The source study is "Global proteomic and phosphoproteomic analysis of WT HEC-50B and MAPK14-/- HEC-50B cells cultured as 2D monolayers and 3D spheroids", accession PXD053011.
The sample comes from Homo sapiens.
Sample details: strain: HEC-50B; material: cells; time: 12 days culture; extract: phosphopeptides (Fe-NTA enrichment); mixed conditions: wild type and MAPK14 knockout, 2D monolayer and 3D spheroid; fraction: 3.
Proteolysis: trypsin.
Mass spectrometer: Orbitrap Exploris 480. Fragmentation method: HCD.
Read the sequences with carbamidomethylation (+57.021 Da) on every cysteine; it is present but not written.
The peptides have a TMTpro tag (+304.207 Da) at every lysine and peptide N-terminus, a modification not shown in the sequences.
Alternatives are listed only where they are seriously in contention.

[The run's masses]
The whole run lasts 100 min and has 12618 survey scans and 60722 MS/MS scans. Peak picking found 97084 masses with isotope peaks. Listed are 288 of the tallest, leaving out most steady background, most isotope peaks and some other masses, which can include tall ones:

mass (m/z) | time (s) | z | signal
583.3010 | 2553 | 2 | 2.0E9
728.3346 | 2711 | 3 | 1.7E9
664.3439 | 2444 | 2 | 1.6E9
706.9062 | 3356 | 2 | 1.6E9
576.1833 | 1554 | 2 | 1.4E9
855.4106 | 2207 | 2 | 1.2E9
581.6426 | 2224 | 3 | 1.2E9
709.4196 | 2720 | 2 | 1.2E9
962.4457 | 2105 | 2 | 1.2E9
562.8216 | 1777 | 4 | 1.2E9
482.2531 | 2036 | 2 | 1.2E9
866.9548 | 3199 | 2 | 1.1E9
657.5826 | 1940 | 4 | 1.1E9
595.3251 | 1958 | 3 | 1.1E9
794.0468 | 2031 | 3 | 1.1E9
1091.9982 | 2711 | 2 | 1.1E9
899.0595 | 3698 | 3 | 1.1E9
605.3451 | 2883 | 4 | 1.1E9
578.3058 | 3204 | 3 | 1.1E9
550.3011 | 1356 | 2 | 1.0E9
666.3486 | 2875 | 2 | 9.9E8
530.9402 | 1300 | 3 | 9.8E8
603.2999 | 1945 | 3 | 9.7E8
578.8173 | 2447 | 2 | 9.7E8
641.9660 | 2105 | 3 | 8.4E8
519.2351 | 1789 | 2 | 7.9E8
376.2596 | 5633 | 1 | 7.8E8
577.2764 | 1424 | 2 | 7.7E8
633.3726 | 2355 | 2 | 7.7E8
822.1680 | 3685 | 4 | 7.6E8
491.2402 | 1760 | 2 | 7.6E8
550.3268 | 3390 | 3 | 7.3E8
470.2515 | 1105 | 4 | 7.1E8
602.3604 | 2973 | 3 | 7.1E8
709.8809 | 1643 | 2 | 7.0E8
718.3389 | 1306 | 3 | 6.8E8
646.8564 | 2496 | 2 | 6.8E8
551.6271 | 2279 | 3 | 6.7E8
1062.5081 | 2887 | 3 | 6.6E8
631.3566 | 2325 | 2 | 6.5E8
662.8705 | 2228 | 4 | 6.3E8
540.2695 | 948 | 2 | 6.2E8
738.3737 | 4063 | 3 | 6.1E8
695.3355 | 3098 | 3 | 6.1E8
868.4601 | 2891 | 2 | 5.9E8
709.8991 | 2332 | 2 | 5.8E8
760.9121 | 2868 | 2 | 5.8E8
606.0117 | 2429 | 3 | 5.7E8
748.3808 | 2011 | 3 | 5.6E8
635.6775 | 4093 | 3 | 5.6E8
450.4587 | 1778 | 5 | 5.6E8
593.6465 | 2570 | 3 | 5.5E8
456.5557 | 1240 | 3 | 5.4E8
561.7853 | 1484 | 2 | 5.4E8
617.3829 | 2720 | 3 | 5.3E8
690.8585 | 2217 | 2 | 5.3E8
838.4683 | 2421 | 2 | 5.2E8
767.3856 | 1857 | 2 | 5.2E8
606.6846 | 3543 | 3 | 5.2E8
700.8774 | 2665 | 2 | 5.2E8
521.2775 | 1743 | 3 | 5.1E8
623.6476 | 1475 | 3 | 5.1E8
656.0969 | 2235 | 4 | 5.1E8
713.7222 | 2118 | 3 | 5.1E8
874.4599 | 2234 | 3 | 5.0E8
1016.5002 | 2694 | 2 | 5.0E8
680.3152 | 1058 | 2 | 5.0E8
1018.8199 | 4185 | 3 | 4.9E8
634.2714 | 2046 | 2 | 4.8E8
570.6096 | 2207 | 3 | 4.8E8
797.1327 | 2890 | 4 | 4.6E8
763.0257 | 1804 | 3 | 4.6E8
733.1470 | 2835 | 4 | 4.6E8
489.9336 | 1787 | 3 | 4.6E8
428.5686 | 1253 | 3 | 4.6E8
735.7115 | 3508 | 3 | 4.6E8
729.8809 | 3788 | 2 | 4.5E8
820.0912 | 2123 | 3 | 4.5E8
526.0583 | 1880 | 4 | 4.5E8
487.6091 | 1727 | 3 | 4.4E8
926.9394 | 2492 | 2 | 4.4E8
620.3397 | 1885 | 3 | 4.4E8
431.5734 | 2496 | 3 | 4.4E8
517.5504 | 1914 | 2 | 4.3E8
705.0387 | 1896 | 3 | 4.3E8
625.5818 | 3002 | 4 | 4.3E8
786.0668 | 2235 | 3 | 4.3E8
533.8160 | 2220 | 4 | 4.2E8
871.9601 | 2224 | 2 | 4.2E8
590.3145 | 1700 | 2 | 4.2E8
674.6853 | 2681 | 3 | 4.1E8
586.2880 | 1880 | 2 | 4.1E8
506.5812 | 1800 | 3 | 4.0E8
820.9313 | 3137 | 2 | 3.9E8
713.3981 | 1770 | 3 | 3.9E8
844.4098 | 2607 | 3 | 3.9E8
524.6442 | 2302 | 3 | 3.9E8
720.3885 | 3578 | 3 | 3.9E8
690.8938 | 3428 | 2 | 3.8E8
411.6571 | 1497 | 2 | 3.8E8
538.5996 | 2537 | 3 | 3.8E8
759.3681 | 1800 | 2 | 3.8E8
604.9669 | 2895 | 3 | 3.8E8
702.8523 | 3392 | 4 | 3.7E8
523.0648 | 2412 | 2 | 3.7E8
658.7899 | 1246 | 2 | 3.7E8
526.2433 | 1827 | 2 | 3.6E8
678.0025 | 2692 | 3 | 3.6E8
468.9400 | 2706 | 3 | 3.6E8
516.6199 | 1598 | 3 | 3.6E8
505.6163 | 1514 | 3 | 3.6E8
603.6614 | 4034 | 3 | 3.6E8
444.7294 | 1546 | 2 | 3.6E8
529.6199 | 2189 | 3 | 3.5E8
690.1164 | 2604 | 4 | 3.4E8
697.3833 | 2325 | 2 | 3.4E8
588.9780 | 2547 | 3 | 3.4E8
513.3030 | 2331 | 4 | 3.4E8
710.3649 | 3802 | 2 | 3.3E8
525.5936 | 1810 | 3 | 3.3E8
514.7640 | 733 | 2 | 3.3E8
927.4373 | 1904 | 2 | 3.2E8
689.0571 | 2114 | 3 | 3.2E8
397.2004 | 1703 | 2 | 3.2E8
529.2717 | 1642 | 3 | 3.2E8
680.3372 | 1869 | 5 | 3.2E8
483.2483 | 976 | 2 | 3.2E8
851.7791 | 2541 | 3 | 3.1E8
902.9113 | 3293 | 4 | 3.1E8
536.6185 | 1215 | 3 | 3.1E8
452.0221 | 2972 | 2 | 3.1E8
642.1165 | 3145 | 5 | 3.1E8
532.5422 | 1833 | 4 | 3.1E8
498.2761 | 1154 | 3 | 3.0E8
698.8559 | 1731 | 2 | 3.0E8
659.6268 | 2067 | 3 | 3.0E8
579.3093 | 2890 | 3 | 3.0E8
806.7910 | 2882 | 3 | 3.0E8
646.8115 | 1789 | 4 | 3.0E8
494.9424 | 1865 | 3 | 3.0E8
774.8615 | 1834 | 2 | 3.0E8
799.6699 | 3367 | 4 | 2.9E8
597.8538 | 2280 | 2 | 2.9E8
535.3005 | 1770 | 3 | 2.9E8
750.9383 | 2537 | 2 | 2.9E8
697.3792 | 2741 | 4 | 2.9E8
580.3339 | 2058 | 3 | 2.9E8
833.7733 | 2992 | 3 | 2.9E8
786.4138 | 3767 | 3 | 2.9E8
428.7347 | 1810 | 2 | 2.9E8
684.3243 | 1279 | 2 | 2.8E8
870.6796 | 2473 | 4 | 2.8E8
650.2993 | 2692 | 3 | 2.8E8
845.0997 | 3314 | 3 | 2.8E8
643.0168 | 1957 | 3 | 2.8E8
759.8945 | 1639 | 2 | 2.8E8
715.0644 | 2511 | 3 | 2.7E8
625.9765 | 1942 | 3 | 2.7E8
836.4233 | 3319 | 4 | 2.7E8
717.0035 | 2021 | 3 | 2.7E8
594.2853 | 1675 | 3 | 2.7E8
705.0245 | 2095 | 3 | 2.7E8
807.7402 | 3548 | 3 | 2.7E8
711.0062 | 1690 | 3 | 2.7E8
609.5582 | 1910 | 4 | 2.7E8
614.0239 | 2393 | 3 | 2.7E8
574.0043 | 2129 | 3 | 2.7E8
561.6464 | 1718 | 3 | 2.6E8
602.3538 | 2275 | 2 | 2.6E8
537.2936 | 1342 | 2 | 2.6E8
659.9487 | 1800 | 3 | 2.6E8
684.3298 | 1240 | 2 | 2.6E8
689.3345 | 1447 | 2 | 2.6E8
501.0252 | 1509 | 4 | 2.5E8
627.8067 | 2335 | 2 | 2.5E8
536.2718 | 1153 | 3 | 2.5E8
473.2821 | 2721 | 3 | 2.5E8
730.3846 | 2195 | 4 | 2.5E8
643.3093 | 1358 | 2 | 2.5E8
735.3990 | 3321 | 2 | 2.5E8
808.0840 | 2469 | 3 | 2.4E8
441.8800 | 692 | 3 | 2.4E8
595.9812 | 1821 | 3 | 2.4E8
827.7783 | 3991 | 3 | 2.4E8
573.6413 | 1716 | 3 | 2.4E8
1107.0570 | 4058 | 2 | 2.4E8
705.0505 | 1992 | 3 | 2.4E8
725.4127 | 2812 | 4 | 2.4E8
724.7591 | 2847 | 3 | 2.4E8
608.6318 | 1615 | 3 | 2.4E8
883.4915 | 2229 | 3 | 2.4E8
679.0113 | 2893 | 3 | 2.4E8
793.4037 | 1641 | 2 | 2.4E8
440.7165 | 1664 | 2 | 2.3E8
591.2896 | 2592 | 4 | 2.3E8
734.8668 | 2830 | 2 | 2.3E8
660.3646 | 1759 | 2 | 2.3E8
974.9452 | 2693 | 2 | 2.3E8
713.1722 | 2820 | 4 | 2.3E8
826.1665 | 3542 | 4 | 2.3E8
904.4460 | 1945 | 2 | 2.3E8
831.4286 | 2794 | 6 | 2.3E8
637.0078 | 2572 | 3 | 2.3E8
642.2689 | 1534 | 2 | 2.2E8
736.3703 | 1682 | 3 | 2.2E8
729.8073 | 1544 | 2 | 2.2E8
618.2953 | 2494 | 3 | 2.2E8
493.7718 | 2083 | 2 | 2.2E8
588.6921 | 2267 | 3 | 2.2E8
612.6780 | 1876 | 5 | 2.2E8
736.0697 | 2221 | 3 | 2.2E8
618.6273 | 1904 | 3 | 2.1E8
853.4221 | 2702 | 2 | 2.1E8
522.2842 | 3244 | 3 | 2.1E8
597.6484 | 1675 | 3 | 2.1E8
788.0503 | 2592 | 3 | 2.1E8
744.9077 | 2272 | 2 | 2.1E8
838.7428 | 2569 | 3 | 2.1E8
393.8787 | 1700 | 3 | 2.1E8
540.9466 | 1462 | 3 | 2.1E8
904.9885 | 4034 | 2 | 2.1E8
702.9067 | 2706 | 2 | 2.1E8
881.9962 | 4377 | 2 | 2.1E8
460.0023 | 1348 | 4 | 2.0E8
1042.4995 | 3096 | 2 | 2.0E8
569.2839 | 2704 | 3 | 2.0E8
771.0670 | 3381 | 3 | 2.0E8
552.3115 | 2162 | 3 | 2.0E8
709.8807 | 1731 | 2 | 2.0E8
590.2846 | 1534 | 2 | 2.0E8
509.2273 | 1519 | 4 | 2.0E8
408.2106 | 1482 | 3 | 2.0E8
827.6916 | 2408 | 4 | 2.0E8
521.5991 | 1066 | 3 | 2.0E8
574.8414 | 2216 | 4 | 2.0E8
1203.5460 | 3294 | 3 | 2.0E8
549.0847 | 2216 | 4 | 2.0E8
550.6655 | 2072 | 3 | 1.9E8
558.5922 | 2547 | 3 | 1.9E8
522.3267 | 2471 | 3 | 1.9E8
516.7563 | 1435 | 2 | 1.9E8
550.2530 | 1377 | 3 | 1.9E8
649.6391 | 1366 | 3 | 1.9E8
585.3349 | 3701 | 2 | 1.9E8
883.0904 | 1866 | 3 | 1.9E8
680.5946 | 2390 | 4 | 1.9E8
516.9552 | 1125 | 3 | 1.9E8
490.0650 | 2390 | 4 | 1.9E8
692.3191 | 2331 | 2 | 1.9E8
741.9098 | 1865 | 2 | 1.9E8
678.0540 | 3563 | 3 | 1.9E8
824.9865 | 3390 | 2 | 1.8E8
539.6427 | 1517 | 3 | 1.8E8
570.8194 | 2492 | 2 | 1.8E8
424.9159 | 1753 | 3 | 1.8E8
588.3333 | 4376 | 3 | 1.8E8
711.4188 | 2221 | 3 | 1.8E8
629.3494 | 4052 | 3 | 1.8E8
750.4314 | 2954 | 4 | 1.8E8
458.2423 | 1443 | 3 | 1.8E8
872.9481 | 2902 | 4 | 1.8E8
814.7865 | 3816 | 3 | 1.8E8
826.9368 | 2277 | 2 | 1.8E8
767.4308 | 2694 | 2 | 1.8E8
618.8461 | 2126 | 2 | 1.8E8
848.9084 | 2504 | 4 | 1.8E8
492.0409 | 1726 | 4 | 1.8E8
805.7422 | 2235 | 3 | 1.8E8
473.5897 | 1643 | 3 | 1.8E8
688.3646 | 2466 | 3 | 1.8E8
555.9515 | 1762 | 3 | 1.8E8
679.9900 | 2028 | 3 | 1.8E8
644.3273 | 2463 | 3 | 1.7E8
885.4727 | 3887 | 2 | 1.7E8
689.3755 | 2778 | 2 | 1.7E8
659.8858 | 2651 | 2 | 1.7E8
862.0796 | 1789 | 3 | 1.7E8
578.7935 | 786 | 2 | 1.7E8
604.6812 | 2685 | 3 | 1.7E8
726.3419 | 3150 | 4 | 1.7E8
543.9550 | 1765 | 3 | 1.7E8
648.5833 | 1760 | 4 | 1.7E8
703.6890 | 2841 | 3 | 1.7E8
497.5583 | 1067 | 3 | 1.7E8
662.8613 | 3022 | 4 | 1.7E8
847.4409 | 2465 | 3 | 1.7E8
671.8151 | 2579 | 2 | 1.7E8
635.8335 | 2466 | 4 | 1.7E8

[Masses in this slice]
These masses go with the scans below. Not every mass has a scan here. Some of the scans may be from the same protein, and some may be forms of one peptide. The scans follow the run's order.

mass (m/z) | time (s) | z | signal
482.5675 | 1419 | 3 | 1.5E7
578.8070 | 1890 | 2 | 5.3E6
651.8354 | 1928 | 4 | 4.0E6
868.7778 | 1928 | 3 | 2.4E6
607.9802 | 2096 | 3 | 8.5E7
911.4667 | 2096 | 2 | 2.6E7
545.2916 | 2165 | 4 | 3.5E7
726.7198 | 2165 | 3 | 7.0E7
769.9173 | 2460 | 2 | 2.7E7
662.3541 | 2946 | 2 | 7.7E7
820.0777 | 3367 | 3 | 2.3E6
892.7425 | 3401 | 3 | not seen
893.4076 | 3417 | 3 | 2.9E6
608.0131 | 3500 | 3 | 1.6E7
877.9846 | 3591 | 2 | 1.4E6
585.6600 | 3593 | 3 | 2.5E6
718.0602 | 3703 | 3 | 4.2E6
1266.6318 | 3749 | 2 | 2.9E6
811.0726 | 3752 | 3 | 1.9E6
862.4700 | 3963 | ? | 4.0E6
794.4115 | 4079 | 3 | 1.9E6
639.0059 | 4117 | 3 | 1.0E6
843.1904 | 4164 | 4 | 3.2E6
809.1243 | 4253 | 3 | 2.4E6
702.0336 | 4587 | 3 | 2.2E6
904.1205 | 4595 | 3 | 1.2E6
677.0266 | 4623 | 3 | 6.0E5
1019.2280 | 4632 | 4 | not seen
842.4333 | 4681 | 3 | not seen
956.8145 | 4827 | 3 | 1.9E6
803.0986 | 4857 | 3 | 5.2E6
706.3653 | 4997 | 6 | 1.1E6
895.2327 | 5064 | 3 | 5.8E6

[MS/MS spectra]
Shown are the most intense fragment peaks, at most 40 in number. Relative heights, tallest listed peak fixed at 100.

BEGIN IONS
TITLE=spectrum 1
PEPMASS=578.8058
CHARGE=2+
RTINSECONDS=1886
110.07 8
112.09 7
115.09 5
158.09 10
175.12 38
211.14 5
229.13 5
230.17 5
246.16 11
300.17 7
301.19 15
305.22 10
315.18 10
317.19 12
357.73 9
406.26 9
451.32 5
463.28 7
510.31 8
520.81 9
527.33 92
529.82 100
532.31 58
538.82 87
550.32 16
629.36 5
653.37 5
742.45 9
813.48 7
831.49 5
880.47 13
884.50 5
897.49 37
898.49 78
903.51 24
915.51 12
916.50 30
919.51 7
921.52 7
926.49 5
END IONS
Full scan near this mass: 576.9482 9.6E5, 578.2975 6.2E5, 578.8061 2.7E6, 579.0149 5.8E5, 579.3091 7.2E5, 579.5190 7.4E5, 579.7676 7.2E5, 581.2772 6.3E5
Top hit: TGS[+79.9663]PLAAR, 99%
Fragment annotation:
112.09,Imm-R-NH3
158.09,y1-NH3
175.12,y1
211.14,int(PL)
229.13,y2-NH3
246.16,y2
300.17,y3-NH3
305.22,tag ion
317.19,y3
406.26,b1
463.28,b2
510.31,y5-NH3
527.33,y5
529.82,prec-H3PO4^2+
532.31,b3-H3PO4
629.36,b4-H3PO4
653.37,y7-H3PO4
742.45,b5-H3PO4
813.48,b6-H3PO4

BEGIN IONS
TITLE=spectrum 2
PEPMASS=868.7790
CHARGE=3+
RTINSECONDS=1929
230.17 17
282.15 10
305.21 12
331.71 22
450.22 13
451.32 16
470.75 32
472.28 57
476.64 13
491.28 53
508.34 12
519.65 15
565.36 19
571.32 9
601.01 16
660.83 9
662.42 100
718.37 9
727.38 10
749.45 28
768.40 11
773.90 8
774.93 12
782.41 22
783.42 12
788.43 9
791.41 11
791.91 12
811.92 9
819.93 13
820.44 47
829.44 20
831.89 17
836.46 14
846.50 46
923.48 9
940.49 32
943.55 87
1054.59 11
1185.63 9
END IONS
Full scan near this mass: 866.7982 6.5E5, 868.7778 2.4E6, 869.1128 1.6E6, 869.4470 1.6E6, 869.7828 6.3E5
Top hit: ADHRSS[+79.9663]PNVANQPPSPGGK, 90%; else ADHRS[+79.9663]SPNVANQPPSPGGK, 10%
Fragment annotation, taking the likeliest candidate:
282.15,int(PPS)
305.21,tag ion
331.71,y4^2+
451.32,y1
470.75,b6-H3PO4^2+
472.28,y7^2+
491.28,b2
508.34,y2
565.36,y3
662.42,y4
718.37,b11-H3PO4^2+
749.45,y5
774.93,y13-H2O^2+
782.41,b12-H3PO4^2+
846.50,y6
940.49,b6-H3PO4
943.55,y7
1054.59,y8-NH3

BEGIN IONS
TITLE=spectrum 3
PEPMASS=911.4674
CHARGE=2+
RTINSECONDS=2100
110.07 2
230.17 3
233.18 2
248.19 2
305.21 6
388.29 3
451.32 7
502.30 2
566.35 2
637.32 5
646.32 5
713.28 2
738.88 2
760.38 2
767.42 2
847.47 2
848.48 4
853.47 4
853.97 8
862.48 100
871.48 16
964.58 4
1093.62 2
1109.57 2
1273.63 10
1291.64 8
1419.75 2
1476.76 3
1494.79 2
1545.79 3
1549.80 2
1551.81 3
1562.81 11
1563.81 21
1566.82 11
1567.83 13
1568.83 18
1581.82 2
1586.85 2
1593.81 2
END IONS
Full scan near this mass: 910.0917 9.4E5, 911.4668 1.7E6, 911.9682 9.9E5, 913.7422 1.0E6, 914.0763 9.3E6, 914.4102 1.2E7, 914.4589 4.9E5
Top hit: S[+79.9663]QEELREDK, 98%
Fragment annotation:
305.21,tag ion
451.32,y1
502.30,b2-H3PO4
566.35,y2
637.32,b8-H3PO4^2+
760.38,b4-H3PO4
862.48,prec-H3PO4^2+
964.58,y5
1093.62,y6
1273.63,b8-H3PO4

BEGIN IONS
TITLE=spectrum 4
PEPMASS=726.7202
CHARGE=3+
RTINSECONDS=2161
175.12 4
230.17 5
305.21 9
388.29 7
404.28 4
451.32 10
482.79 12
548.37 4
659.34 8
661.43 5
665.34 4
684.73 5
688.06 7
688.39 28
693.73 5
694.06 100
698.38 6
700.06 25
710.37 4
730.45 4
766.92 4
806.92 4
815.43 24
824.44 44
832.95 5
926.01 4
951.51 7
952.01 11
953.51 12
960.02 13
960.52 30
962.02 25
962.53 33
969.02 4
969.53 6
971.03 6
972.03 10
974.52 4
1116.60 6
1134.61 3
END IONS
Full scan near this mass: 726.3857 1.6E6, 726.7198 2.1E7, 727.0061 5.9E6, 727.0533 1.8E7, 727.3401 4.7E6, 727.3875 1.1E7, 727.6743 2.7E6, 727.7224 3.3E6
Top hit: VTRS[+79.9663]QEELREDK, 95%
Fragment annotation:
305.21,tag ion
404.28,b1
451.32,y1
482.79,y5^2+
661.43,b3
694.06,prec-H3PO4^3+
710.37,y9-H3PO4^2+
730.45,b4-H3PO4
815.43,b11-H3PO4^2+
1116.60,b7-H3PO4

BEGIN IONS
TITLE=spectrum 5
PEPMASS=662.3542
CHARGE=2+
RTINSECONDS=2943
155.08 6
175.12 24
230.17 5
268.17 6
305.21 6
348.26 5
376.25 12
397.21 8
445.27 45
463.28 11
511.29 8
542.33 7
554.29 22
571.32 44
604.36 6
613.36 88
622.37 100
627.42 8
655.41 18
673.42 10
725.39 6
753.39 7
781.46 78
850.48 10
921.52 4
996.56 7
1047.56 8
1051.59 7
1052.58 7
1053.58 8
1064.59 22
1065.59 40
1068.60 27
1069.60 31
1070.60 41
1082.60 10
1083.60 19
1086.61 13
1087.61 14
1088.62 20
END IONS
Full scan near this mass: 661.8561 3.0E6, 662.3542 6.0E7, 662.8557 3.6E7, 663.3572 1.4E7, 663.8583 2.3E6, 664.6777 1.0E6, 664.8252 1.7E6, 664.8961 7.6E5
Top hit: AS[+79.9663]PLPGLER, 99%
Fragment annotation:
155.08,int(PG)
175.12,y1
268.17,int(LPG)
305.21,tag ion
348.26,a1
376.25,b1
397.21,int(PGLE)
445.27,b2-H3PO4
542.33,b3-H3PO4
554.29,y5-NH3
571.32,y5
613.36,prec-H3PO4^2+
655.41,b4-H3PO4
725.39,a4
753.39,b4
781.46,y7
850.48,y8-H3PO4

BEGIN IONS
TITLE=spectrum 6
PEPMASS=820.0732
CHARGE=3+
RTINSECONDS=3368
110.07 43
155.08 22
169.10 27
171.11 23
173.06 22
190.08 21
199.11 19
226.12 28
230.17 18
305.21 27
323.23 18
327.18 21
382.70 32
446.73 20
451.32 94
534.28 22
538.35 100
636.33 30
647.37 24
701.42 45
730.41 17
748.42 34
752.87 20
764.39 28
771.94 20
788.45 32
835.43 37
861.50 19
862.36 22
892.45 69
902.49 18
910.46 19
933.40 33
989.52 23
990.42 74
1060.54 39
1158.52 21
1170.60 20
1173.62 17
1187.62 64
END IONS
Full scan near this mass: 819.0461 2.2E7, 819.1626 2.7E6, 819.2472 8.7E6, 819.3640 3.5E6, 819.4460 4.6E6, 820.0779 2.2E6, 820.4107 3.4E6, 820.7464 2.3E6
Top hit: FS[+79.9663]DQAGPAIPTSNSYSK, 90%
Fragment annotation:
155.08,int(GP)
169.10,int(PA)
171.11,int(PT-CO)
199.11,int(PT)
226.12,int(AGP)
305.21,tag ion
451.32,y1
538.35,y2
636.33,b3-H3PO4
701.42,y3
764.39,b4-H3PO4
788.45,y4
835.43,b5-H3PO4
862.36,b4
892.45,b6-H3PO4
902.49,y5
933.40,b5
989.52,y6
990.42,b6
1060.54,b8-H3PO4
1158.52,b8
1170.60,y8-NH3
1173.62,b9-H3PO4
1187.62,y8

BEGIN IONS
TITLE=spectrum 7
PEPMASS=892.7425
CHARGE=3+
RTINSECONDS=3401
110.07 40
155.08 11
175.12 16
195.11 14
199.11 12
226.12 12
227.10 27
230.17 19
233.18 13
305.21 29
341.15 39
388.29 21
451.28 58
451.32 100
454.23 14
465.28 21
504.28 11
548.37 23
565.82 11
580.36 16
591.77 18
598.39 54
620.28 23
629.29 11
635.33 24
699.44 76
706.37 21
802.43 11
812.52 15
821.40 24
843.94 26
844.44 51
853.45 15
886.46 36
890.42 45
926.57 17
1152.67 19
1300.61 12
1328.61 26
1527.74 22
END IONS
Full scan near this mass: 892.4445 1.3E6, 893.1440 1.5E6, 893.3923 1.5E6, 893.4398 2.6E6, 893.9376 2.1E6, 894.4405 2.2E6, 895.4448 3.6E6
Top hit: SQDADS[+79.9663]PGS[+79.9663]SGAPENLTFK, 50%; else SQDADS[+79.9663]PGSS[+79.9663]GAPENLTFK, 45%
Fragment annotation, taking the likeliest candidate:
226.12,int(GAP)
305.21,tag ion
341.15,int(PEN)
451.32,y1
454.23,int(PENL)
598.39,y2
635.33,b3
699.44,y3
706.37,b4
812.52,y4
821.40,b5
890.42,b6-H3PO4
926.57,y5
1152.67,y7

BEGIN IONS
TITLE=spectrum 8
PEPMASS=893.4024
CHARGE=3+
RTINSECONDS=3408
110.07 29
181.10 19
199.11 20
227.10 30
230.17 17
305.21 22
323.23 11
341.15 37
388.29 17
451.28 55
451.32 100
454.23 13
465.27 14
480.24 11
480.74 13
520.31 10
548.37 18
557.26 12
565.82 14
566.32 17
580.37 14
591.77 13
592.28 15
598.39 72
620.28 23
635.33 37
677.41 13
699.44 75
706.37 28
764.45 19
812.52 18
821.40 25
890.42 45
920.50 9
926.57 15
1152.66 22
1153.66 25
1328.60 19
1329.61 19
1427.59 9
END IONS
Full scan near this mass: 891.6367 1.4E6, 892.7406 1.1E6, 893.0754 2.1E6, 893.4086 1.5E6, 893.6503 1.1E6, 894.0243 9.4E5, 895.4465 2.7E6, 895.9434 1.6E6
Top hit: SQDADS[+79.9663]PGS[+79.9663]SGAPENLTFK with an M+2 precursor, 40%; else SQDADS[+79.9663]PGSS[+79.9663]GAPENLTFK with an M+2 precursor, 40%; else SQDADS[+79.9663]PGS[+79.9663]SGAPEN[+0.9840]LTFK with an M+1 precursor, 10%
Fragment annotation, taking the likeliest candidate:
199.11,int(PE-CO)
227.10,int(PE)
305.21,tag ion
341.15,int(PEN)
451.32,y1
454.23,int(PENL)
520.31,b2
598.39,y2
635.33,b3
699.44,y3
706.37,b4
812.52,y4
821.40,b5
890.42,b6-H3PO4
926.57,y5
1152.66,y7
1153.66,y7 isotope

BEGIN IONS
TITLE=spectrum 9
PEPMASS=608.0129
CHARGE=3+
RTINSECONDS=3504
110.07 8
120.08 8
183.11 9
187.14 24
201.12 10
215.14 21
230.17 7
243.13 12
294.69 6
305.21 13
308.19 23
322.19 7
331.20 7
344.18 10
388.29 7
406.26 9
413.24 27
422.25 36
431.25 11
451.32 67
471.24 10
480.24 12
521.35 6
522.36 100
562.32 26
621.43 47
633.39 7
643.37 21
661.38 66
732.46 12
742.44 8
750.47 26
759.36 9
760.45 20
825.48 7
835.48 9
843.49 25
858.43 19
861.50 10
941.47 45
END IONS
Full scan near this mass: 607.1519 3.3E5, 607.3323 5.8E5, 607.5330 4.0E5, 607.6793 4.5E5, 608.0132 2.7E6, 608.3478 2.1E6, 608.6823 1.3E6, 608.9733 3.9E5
Top hit: TS[+79.9663]SVVTLEVAK, 55%; else TSS[+79.9663]VVTLEVAK, 45%
Fragment annotation, taking the likeliest candidate:
183.11,int(VT-H2O)
187.14,int(TL-CO)
201.12,int(VT)
215.14,int(TL)
243.13,int(LE)
305.21,tag ion
344.18,int(TLE)
406.26,b1
451.32,y1
522.36,y2
562.32,b3-H3PO4
621.43,y3
661.38,b4-H3PO4
732.46,y4-H2O
750.47,y4
759.36,b4
760.45,b5-H3PO4
858.43,b5
861.50,b6-H3PO4
941.47,b6-H2O

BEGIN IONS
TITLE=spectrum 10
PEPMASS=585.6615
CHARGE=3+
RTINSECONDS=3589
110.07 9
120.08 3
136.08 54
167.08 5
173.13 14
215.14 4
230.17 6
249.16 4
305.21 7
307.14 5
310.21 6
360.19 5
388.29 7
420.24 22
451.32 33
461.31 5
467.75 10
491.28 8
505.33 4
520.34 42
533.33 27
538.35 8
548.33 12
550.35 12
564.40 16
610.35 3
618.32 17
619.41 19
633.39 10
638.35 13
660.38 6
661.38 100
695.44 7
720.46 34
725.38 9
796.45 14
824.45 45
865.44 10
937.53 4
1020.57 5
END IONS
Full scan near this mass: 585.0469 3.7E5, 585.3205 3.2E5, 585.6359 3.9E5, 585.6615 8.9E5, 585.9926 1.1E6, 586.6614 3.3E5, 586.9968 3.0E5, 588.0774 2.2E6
Top hit: DLQYITVS[+79.9663]K, 90%
Fragment annotation:
136.08,Imm-Y
215.14,int(IT)
305.21,tag ion
310.21,y3-H3PO4^2+
420.24,b1
451.32,y1
505.33,a2
520.34,y2-H3PO4
533.33,b2
618.32,y2
619.41,y3-H3PO4
633.39,a3
661.38,b3
720.46,y4-H3PO4
796.45,a4
824.45,b4
937.53,b5
1020.57,b6-H2O

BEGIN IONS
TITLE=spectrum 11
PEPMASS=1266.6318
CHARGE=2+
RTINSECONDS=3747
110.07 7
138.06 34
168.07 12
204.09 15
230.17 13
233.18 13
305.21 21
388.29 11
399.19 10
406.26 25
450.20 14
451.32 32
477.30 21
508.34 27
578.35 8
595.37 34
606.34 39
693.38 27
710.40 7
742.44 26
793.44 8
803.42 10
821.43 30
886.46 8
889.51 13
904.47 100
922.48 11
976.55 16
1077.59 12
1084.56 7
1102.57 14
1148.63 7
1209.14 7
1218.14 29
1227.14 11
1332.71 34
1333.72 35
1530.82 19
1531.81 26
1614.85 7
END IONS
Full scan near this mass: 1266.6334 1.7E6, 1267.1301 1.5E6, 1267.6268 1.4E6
Top hit: TAESQT[+79.9663]PTPSATSFFSGK, 50%; else TAESQTPT[+79.9663]PSATSFFSGK, 45%
Fragment annotation, taking the likeliest candidate:
305.21,tag ion
406.26,b1
451.32,y1
477.30,b2
508.34,y2
578.35,a3
595.37,y3
606.34,b3
693.38,b4
742.44,y4
793.44,a5
803.42,b5-H2O
821.43,b5
889.51,y5
904.47,b6-H3PO4
976.55,y6
1077.59,y7
1102.57,b8-H3PO4
1148.63,y8
1332.71,y10
1333.72,y10 isotope
1530.82,y12
1531.81,y12 isotope

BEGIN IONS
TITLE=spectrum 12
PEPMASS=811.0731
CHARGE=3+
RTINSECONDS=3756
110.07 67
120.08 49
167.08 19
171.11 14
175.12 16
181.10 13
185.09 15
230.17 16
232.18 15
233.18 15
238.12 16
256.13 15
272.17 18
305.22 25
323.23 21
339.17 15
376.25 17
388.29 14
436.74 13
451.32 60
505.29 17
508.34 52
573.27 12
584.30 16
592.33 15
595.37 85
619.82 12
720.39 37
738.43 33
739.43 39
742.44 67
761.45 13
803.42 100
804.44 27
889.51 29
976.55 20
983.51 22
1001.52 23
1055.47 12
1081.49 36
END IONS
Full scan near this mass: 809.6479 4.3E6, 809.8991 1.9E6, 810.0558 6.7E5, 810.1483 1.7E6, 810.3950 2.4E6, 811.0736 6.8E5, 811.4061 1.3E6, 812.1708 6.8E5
Top hit: AESQT[+79.9663]PTPSATSFFSGK, 90%; else AESQTPT[+79.9663]PSATSFFSGK, 5%
Fragment annotation, taking the likeliest candidate:
120.08,Imm-F
167.08,int(PS-H2O)
185.09,int(PS)
238.12,int(PSA-H2O)
256.13,int(PSA)
305.22,tag ion
376.25,b1
436.74,y5-NH3^2+
451.32,y1
505.29,b2
508.34,y2
592.33,b3
595.37,y3
720.39,b4
742.44,y4
803.42,b5-H3PO4
889.51,y5
976.55,y6
1001.52,b7-H3PO4
1081.49,b7-H2O

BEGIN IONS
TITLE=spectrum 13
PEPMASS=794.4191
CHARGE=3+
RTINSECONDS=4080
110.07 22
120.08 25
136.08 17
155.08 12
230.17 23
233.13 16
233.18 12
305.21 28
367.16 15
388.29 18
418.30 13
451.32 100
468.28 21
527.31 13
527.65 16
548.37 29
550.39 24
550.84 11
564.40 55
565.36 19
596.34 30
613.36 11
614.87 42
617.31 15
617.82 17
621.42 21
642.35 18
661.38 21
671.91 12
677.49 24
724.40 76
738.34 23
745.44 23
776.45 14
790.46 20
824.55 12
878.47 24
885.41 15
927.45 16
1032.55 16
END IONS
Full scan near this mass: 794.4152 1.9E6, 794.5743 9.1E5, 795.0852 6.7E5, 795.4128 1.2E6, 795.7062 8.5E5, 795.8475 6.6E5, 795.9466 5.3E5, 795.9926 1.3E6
Top hit: YQQPGPGSS[+79.9663]PSSFLLK, 60%; else YQQPGPGSSPSS[+79.9663]FLLK, 15%; else YQQPGPGSSPS[+79.9663]SFLLK, 15%; else YQQPGPGS[+79.9663]SPSSFLLK, 5%
Fragment annotation, taking the likeliest candidate:
120.08,Imm-F
136.08,Imm-Y
155.08,int(PG)
305.21,tag ion
451.32,y1
468.28,b1
564.40,y2
596.34,b2
677.49,y3
724.40,b3
824.55,y4
878.47,b5
1032.55,b7

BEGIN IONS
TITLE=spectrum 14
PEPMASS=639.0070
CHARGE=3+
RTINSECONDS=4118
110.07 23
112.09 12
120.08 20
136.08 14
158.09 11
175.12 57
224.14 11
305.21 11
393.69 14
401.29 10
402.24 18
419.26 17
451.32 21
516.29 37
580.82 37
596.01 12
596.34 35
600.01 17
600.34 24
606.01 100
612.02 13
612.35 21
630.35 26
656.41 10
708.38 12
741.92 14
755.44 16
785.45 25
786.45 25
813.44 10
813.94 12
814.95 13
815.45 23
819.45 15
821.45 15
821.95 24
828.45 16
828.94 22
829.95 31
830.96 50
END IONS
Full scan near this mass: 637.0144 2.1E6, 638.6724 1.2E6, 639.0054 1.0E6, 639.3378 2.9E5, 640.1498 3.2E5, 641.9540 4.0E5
Top hit: NLRDIDEVSS[+79.9663]LLR with an M+1 precursor, 80%; else NLRDIDEVS[+79.9663]SLLR with an M+1 precursor, 15%
Fragment annotation, taking the likeliest candidate:
112.09,Imm-R-NH3
158.09,y1-NH3
175.12,y1
305.21,tag ion
401.29,y3
402.24,b4^2+
419.26,b1
516.29,b6^2+
580.82,b7^2+
606.01,prec-H3PO4^3+
630.35,b8^2+
656.41,y6-H3PO4
708.38,b10-H3PO4^2+
786.45,b4-NH3
821.45,b12-H3PO4^2+

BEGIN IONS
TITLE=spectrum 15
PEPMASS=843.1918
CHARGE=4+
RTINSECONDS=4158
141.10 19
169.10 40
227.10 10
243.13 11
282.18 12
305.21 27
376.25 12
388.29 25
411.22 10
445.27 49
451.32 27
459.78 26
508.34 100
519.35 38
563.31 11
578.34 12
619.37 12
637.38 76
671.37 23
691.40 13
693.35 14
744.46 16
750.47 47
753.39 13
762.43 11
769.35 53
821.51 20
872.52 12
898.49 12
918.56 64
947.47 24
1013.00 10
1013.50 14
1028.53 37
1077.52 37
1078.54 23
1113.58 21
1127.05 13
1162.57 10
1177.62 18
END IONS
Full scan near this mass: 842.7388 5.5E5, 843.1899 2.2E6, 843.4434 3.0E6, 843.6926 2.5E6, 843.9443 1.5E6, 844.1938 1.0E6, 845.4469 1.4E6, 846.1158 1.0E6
Top hit: AS[+79.9663]PEPELQLRPYQMEVAQPALEGK, 99%
Fragment annotation:
141.10,int(PA-CO)
169.10,int(PA)
227.10,int(PE)
243.13,int(EL)
282.18,int(PAL)
305.21,tag ion
376.25,b1
411.22,int(PALE)
445.27,b2-H3PO4
451.32,y1
459.78,y6^2+
508.34,y2
619.37,y3-H2O
637.38,y3
671.37,b4-H3PO4
750.47,y4
753.39,b10^2+
769.35,b4
821.51,y5
898.49,b13-H3PO4^2+
918.56,y6
947.47,b13^2+
1013.00,b14^2+
1013.50,b14^2+ isotope
1028.53,b15-H3PO4^2+
1077.52,b15^2+
1113.58,b17-H3PO4^2+
1127.05,b16^2+
1162.57,b17^2+
1177.62,b18-H3PO4^2+

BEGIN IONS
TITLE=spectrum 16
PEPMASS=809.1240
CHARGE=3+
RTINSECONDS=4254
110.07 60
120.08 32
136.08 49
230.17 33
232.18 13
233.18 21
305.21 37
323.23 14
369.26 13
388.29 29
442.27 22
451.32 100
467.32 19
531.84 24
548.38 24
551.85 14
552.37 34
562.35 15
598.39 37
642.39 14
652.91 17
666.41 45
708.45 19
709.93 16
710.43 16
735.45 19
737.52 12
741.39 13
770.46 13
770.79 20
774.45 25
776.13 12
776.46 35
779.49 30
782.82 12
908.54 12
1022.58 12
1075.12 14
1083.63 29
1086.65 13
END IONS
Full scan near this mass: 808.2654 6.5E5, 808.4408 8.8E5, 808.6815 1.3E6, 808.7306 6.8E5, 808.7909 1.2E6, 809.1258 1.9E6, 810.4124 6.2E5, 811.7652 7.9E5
Top hit: KLT[+79.9663]ELENELNTK with an M+1 precursor, 99%
Fragment annotation:
305.21,tag ion
369.26,b1^2+
451.32,y1
467.32,b3-H3PO4^2+
531.84,b4-H3PO4^2+
552.37,y2
652.91,b6-H3PO4^2+
666.41,y3
709.93,b7-H3PO4^2+
710.43,b7-H3PO4^2+ isotope
737.52,b1
774.45,b8-H3PO4^2+
776.13,prec-H3PO4^3+
776.46,prec-H3PO4^3+ isotope
779.49,y4
908.54,y5
1022.58,y6

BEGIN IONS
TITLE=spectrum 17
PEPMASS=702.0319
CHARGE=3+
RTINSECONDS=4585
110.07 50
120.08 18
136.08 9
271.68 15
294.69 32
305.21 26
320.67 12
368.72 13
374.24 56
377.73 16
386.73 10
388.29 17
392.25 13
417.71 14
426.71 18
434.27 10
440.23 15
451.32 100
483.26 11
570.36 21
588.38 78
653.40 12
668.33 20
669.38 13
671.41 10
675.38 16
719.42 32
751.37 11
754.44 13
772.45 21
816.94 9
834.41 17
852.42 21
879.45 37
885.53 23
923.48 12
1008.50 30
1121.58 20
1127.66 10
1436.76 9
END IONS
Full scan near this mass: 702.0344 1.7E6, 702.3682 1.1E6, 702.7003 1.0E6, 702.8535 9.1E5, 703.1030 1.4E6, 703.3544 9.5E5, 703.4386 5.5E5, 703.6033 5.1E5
Top hit: S[+79.9663]PVTTLLECMHK, 99%
Fragment annotation:
110.07,Imm-H
294.69,y2^2+
305.21,tag ion
440.23,y4^2+
451.32,y1
570.36,b3-H3PO4
588.38,y2
668.33,b3
669.38,prec-H3PO4^3+
671.41,b4-H3PO4
719.42,y3
751.37,b4-H2O
772.45,b5-H3PO4
816.94,y11^2+
852.42,b5-H2O
879.45,y4
885.53,b6-H3PO4
1008.50,y5
1121.58,y6
1127.66,b8-H3PO4
1436.76,y9

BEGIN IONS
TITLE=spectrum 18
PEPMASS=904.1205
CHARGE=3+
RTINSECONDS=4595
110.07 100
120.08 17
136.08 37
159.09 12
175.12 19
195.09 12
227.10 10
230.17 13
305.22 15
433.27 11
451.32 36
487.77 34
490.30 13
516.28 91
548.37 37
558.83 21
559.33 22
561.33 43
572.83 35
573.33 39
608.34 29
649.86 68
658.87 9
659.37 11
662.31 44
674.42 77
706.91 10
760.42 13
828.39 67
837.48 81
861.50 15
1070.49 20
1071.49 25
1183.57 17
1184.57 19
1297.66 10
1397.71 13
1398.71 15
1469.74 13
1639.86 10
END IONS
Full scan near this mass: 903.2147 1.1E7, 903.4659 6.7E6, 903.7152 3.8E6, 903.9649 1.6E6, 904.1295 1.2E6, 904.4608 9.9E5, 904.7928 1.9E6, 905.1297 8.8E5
Top hit: QGAIYHGLATLLNQPS[+79.9663]PMMQR, 99%
Fragment annotation:
110.07,Imm-H
136.08,Imm-Y
175.12,y1
195.09,int(HG)
305.22,tag ion
433.27,b1
487.77,b6^2+
490.30,b2
516.28,b7^2+
561.33,b3
572.83,b8^2+
573.33,b8^2+ isotope
608.34,b9^2+
649.86,b10-H2O^2+
658.87,b10^2+
659.37,b10^2+ isotope
662.31,y5
674.42,b4
828.39,y7-H3PO4
837.48,b5
1070.49,y9-H3PO4
1071.49,y9-H3PO4 isotope
1183.57,y10-H3PO4
1184.57,y10-H3PO4 isotope
1397.71,y12-H3PO4
1398.71,y12-H3PO4 isotope

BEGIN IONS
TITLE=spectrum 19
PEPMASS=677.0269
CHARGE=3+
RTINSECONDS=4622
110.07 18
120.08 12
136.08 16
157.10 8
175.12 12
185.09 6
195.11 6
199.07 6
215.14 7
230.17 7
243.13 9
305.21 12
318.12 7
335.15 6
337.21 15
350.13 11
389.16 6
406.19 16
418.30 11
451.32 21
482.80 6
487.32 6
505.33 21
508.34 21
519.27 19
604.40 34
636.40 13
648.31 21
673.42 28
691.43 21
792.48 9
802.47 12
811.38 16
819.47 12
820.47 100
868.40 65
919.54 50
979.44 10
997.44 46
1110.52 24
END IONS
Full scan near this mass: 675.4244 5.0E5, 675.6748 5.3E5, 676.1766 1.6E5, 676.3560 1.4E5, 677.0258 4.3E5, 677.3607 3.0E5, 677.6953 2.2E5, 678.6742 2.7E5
Top hit: LSVSEVIEGYEIACR, 99%
Fragment annotation:
136.08,Imm-Y
175.12,y1
215.14,int(IE-CO)
243.13,int(IE)
305.21,tag ion
318.12,y2-NH3
335.15,y2
350.13,int(EGY)
389.16,y3-NH3
406.19,y3
418.30,b1
487.32,b2-H2O
505.33,b2
519.27,y4
604.40,b3
648.31,y5
673.42,b4-H2O
691.43,b4
792.48,a5
802.47,b5-H2O
811.38,y6
820.47,b5
868.40,y7
919.54,b6
979.44,y8-H2O
997.44,y8
1110.52,y9

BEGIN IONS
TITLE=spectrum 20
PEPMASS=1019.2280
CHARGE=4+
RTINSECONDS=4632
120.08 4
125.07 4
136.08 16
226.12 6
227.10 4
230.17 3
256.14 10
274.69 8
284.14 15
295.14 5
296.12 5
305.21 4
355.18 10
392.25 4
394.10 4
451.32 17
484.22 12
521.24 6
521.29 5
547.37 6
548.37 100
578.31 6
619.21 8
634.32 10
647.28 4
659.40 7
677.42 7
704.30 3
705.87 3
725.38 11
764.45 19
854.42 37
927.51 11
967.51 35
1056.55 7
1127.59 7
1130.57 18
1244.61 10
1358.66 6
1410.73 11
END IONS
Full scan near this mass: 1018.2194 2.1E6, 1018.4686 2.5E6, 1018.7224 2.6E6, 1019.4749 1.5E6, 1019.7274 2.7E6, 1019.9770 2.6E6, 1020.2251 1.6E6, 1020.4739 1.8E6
Top hit: SEGFELYNNSTQNGS[+79.9663]PESPQLPWAEYSEPK, 40%; else SEGFELYNNSTQNGSPES[+79.9663]PQLPWAEYSEPK, 40%; else SEGFELYNNS[+79.9663]TQNGSPESPQLPWAEYSEPK, 10%; else SEGFELYNNST[+79.9663]QNGSPESPQLPWAEYSEPK, 5%
Fragment annotation, taking the likeliest candidate:
120.08,Imm-F
136.08,Imm-Y
226.12,int(PQ)
227.10,int(PE)
256.14,int(PW-CO)
274.69,y2^2+
284.14,int(PW)
305.21,tag ion
355.18,int(PWA)
392.25,b1
394.10,int(S[+79.9663]PE)
451.32,y1
484.22,int(PWAE)
521.29,b2
548.37,y2
578.31,b3
647.28,int(PWAEY)
659.40,y3-H2O
677.42,y3
705.87,y9^2+
725.38,b4
764.45,y4
854.42,b5
927.51,y5
967.51,b6
1056.55,y6
1127.59,y7
1130.57,b7
1244.61,b8
1358.66,b9
1410.73,y9

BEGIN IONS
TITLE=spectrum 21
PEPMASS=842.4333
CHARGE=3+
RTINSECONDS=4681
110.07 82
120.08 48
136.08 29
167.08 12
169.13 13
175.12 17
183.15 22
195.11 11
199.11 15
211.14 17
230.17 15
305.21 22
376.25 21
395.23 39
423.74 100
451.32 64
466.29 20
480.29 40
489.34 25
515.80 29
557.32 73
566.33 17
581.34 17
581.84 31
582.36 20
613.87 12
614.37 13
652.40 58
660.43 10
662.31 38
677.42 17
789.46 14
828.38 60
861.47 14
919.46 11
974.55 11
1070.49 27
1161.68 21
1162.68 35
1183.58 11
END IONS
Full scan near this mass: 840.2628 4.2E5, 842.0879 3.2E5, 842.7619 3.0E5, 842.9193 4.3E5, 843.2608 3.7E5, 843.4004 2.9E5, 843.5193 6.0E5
Relative to scan 18, this peptide measures about 185.06 Da lighter. Recurring here: scan 18's y1 and y5. Moved by the same mass, divided by the ion's charge: scan 18's b6^2+ to 395.23 (b4^2+ here), b7^2+ to 423.74 (b5^2+ here), b8^2+ to 480.29 (b6^2+ here), b9^2+ to 515.80 (b7^2+ here), b10^2+ to 566.33 (b8^2+ here).
Top hit: AIYHGLATLLNQPS[+79.9663]PMMQR, 99%
Fragment annotation:
110.07,Imm-H
136.08,Imm-Y
175.12,y1
305.21,tag ion
376.25,b1
395.23,b4^2+
423.74,b5^2+
480.29,b6^2+
489.34,b2
515.80,b7^2+
557.32,b8-H2O^2+
566.33,b8^2+
613.87,b9-H2O^2+
614.37,b9-H2O^2+ isotope
652.40,b3
662.31,y5
789.46,b4
828.38,y7-H3PO4
1070.49,y9-H3PO4
1183.58,y10-H3PO4

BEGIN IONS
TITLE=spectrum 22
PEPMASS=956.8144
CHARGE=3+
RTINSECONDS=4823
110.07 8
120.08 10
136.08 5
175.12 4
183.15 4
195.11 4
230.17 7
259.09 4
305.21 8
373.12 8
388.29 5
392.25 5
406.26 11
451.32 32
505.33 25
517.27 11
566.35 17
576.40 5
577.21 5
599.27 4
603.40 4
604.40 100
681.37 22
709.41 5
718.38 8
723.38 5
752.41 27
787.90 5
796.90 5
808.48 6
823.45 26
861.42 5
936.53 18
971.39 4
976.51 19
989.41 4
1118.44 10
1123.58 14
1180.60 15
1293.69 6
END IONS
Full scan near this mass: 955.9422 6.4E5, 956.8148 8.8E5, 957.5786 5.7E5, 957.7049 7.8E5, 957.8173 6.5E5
Top hit: TVVPCDFGLS[+79.9663]TEEILAADDK, 60%; else TVVPCDFGLST[+79.9663]EEILAADDK, 40%
Fragment annotation, taking the likeliest candidate:
120.08,Imm-F
259.09,int(EE)
305.21,tag ion
373.12,int(PCD)
406.26,b1
451.32,y1
505.33,b2
566.35,y2
576.40,a3
577.21,int(PCDFG)
604.40,b3
681.37,y3
752.41,y4
823.45,y5
936.53,y6
976.51,b6
1123.58,b7
1180.60,b8
1293.69,b9

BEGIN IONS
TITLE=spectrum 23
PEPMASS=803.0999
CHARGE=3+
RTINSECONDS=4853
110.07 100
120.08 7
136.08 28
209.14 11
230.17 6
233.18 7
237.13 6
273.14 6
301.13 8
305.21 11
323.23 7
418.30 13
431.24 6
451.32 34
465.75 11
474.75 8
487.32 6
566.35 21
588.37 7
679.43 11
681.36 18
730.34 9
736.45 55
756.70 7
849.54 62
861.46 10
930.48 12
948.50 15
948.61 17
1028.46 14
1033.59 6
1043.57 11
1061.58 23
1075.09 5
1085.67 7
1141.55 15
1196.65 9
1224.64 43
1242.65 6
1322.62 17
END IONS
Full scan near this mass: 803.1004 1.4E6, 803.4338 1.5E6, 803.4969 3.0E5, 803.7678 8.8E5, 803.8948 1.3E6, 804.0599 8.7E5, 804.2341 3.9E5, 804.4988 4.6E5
Top hit: LSTS[+79.9663]GESLYHVLGLDK, 75%; else LS[+79.9663]TSGESLYHVLGLDK, 20%; else LST[+79.9663]SGESLYHVLGLDK, 5%
Fragment annotation, taking the likeliest candidate:
110.07,Imm-H
136.08,Imm-Y
209.14,int(HV-CO)
237.13,int(HV)
273.14,int(YH-CO)
301.13,int(YH)
305.21,tag ion
418.30,b1
451.32,y1
487.32,b2-H2O
566.35,y2
588.37,b3-H2O
679.43,y3
681.36,b10-H3PO4^2+
730.34,b10^2+
736.45,y4
849.54,y5
861.46,b6-H3PO4
948.50,b7-H3PO4
948.61,y6
1028.46,b7-H2O
1061.58,b8-H3PO4
1085.67,y7
1141.55,b8-H2O
1224.64,b9-H3PO4
1322.62,b9

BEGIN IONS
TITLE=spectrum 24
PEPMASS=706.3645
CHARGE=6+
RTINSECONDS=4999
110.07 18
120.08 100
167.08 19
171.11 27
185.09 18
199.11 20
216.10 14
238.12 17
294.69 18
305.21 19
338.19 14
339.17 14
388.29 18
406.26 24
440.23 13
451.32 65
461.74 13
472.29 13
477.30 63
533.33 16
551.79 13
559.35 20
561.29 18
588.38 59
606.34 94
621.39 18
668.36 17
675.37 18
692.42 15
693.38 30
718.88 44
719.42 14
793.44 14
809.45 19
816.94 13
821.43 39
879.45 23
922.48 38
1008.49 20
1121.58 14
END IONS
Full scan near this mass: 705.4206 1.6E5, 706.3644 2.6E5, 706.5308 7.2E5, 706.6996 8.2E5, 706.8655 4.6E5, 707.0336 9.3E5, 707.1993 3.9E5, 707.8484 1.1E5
Relative to scan 17, the neutral mass is about 2129.07 Da heavier. The peaks in common include that scan's y2, y2^2+, y3, y4, y4^2+, y5, y6 and y11^2+.
Top hit: TAESQTPT[+79.9663]PSATSFFSGKSPVTTLLECMHK, 55%; else TAESQTPTPSATSFFSGKS[+79.9663]PVTTLLECMHK, 20%; else TAESQTPTPS[+79.9663]ATSFFSGKSPVTTLLECMHK, 5%; else TAESQTPTPSATS[+79.9663]FFSGKSPVTTLLECMHK, 5%
Fragment annotation, taking the likeliest candidate:
110.07,Imm-H
120.08,Imm-F
167.08,int(PS-H2O)
171.11,int(TP-CO)
185.09,int(PS)
199.11,int(TP)
216.10,int(SQ)
294.69,y2^2+
305.21,tag ion
406.26,b1
440.23,y4^2+
451.32,y1
477.30,b2
561.29,y6^2+
588.38,y2
606.34,b3
668.36,y8^2+
675.37,b4-H2O
693.38,b4
718.88,y9^2+
719.42,y3
793.44,a5
816.94,y11^2+
821.43,b5
879.45,y4
922.48,b6
1008.49,y5
1121.58,y6

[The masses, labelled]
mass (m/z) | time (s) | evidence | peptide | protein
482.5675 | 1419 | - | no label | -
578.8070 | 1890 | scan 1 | TGS[+79.9663]PLAAR | IFIH1
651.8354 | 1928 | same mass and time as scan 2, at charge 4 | ADHRSS[+79.9663]PNVANQPPSPGGK (site uncertain) | AFDN
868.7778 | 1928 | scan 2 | ADHRSS[+79.9663]PNVANQPPSPGGK (site uncertain) | AFDN
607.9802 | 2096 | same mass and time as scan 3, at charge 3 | S[+79.9663]QEELREDK | AFDN
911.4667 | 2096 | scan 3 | S[+79.9663]QEELREDK | AFDN
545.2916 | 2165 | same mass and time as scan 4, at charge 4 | VTRS[+79.9663]QEELREDK | AFDN
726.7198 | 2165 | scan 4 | VTRS[+79.9663]QEELREDK | AFDN
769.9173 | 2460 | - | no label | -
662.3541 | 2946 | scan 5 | AS[+79.9663]PLPGLER | MARK2 (or a close relative)
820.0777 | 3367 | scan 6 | FS[+79.9663]DQAGPAIPTSNSYSK | MARK2
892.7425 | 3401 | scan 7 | SQDADS[+79.9663]PGS[+79.9663]SGAPENLTFK (site uncertain) | AFDN
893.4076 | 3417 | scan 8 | SQDADS[+79.9663]PGS[+79.9663]SGAPENLTFK with an M+2 precursor (modification uncertain) | AFDN
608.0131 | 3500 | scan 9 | TS[+79.9663]SVVTLEVAK (site uncertain) | AFDN
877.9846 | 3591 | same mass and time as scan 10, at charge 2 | DLQYITVS[+79.9663]K | AFDN
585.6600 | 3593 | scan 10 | DLQYITVS[+79.9663]K | AFDN
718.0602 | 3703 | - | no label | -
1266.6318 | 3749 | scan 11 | TAESQT[+79.9663]PTPSATSFFSGK (site uncertain) | ADAR
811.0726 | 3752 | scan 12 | AESQT[+79.9663]PTPSATSFFSGK (site uncertain) | ADAR
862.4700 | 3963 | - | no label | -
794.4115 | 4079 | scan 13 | YQQPGPGSS[+79.9663]PSSFLLK (site uncertain) | ADAR
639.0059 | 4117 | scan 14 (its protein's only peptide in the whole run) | NLRDIDEVSS[+79.9663]LLR with an M+1 precursor (site uncertain) | CCT8 (rests on one peptide)
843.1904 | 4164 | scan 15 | AS[+79.9663]PEPELQLRPYQMEVAQPALEGK | IFIH1
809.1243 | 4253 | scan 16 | KLT[+79.9663]ELENELNTK with an M+1 precursor | AFDN
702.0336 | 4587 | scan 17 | S[+79.9663]PVTTLLECMHK | ADAR
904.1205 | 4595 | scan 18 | QGAIYHGLATLLNQPS[+79.9663]PMMQR | AFDN
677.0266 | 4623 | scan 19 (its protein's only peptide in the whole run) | LSVSEVIEGYEIACR | CCT8 (rests on one peptide)
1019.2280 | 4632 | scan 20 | SEGFELYNNSTQNGS[+79.9663]PESPQLPWAEYSEPK (site uncertain) | AFDN
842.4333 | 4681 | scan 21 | AIYHGLATLLNQPS[+79.9663]PMMQR | AFDN
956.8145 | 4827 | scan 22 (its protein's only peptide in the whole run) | TVVPCDFGLS[+79.9663]TEEILAADDK (site uncertain) | KRI1 (rests on one peptide)
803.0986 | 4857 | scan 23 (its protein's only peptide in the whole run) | LSTS[+79.9663]GESLYHVLGLDK (site uncertain) | DNAJC5 (rests on one peptide)
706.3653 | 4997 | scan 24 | TAESQTPT[+79.9663]PSATSFFSGKSPVTTLLECMHK (site uncertain) | ADAR
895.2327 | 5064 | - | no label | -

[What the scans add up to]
- Scans 1 and 15: 2 peptides of Interferon-induced helicase C domain-containing protein 1 (IFIH1, Q9BYX4). These scans cover residues 86-93 and 300-323 of its 1025 residues.
- Scans 2, 3, 4, 7, 8, 9, 10, 16, 18, 20 and 21: 10 peptides of Afadin (AFDN, P55196). These scans cover residues 1081-1112, 1126-1155, 1168-1186, 1272-1283, 1494-1502, 1774-1792 and 1813-1824 of its 1824 residues.
- Scans 5 and 6: 2 peptides of Isoform 13 of Serine/threonine-protein kinase MARK2 (MARK2, Q7KZI7-13). These scans cover residues 375-391 and 421-429 of its 691 residues. 1 of the peptides could also come from a close relative.
- Scans 11, 12, 13, 17 and 24: 5 peptides of Double-stranded RNA-specific adenosine deaminase (ADAR, P55265). These scans cover residues 27-42 and 596-625 of its 1226 residues.
- Scans 14 and 19: 2 peptides of T-complex protein 1 subunit theta (CCT8, P50990). These scans cover residues 123-137 and 153-165 of its 548 residues.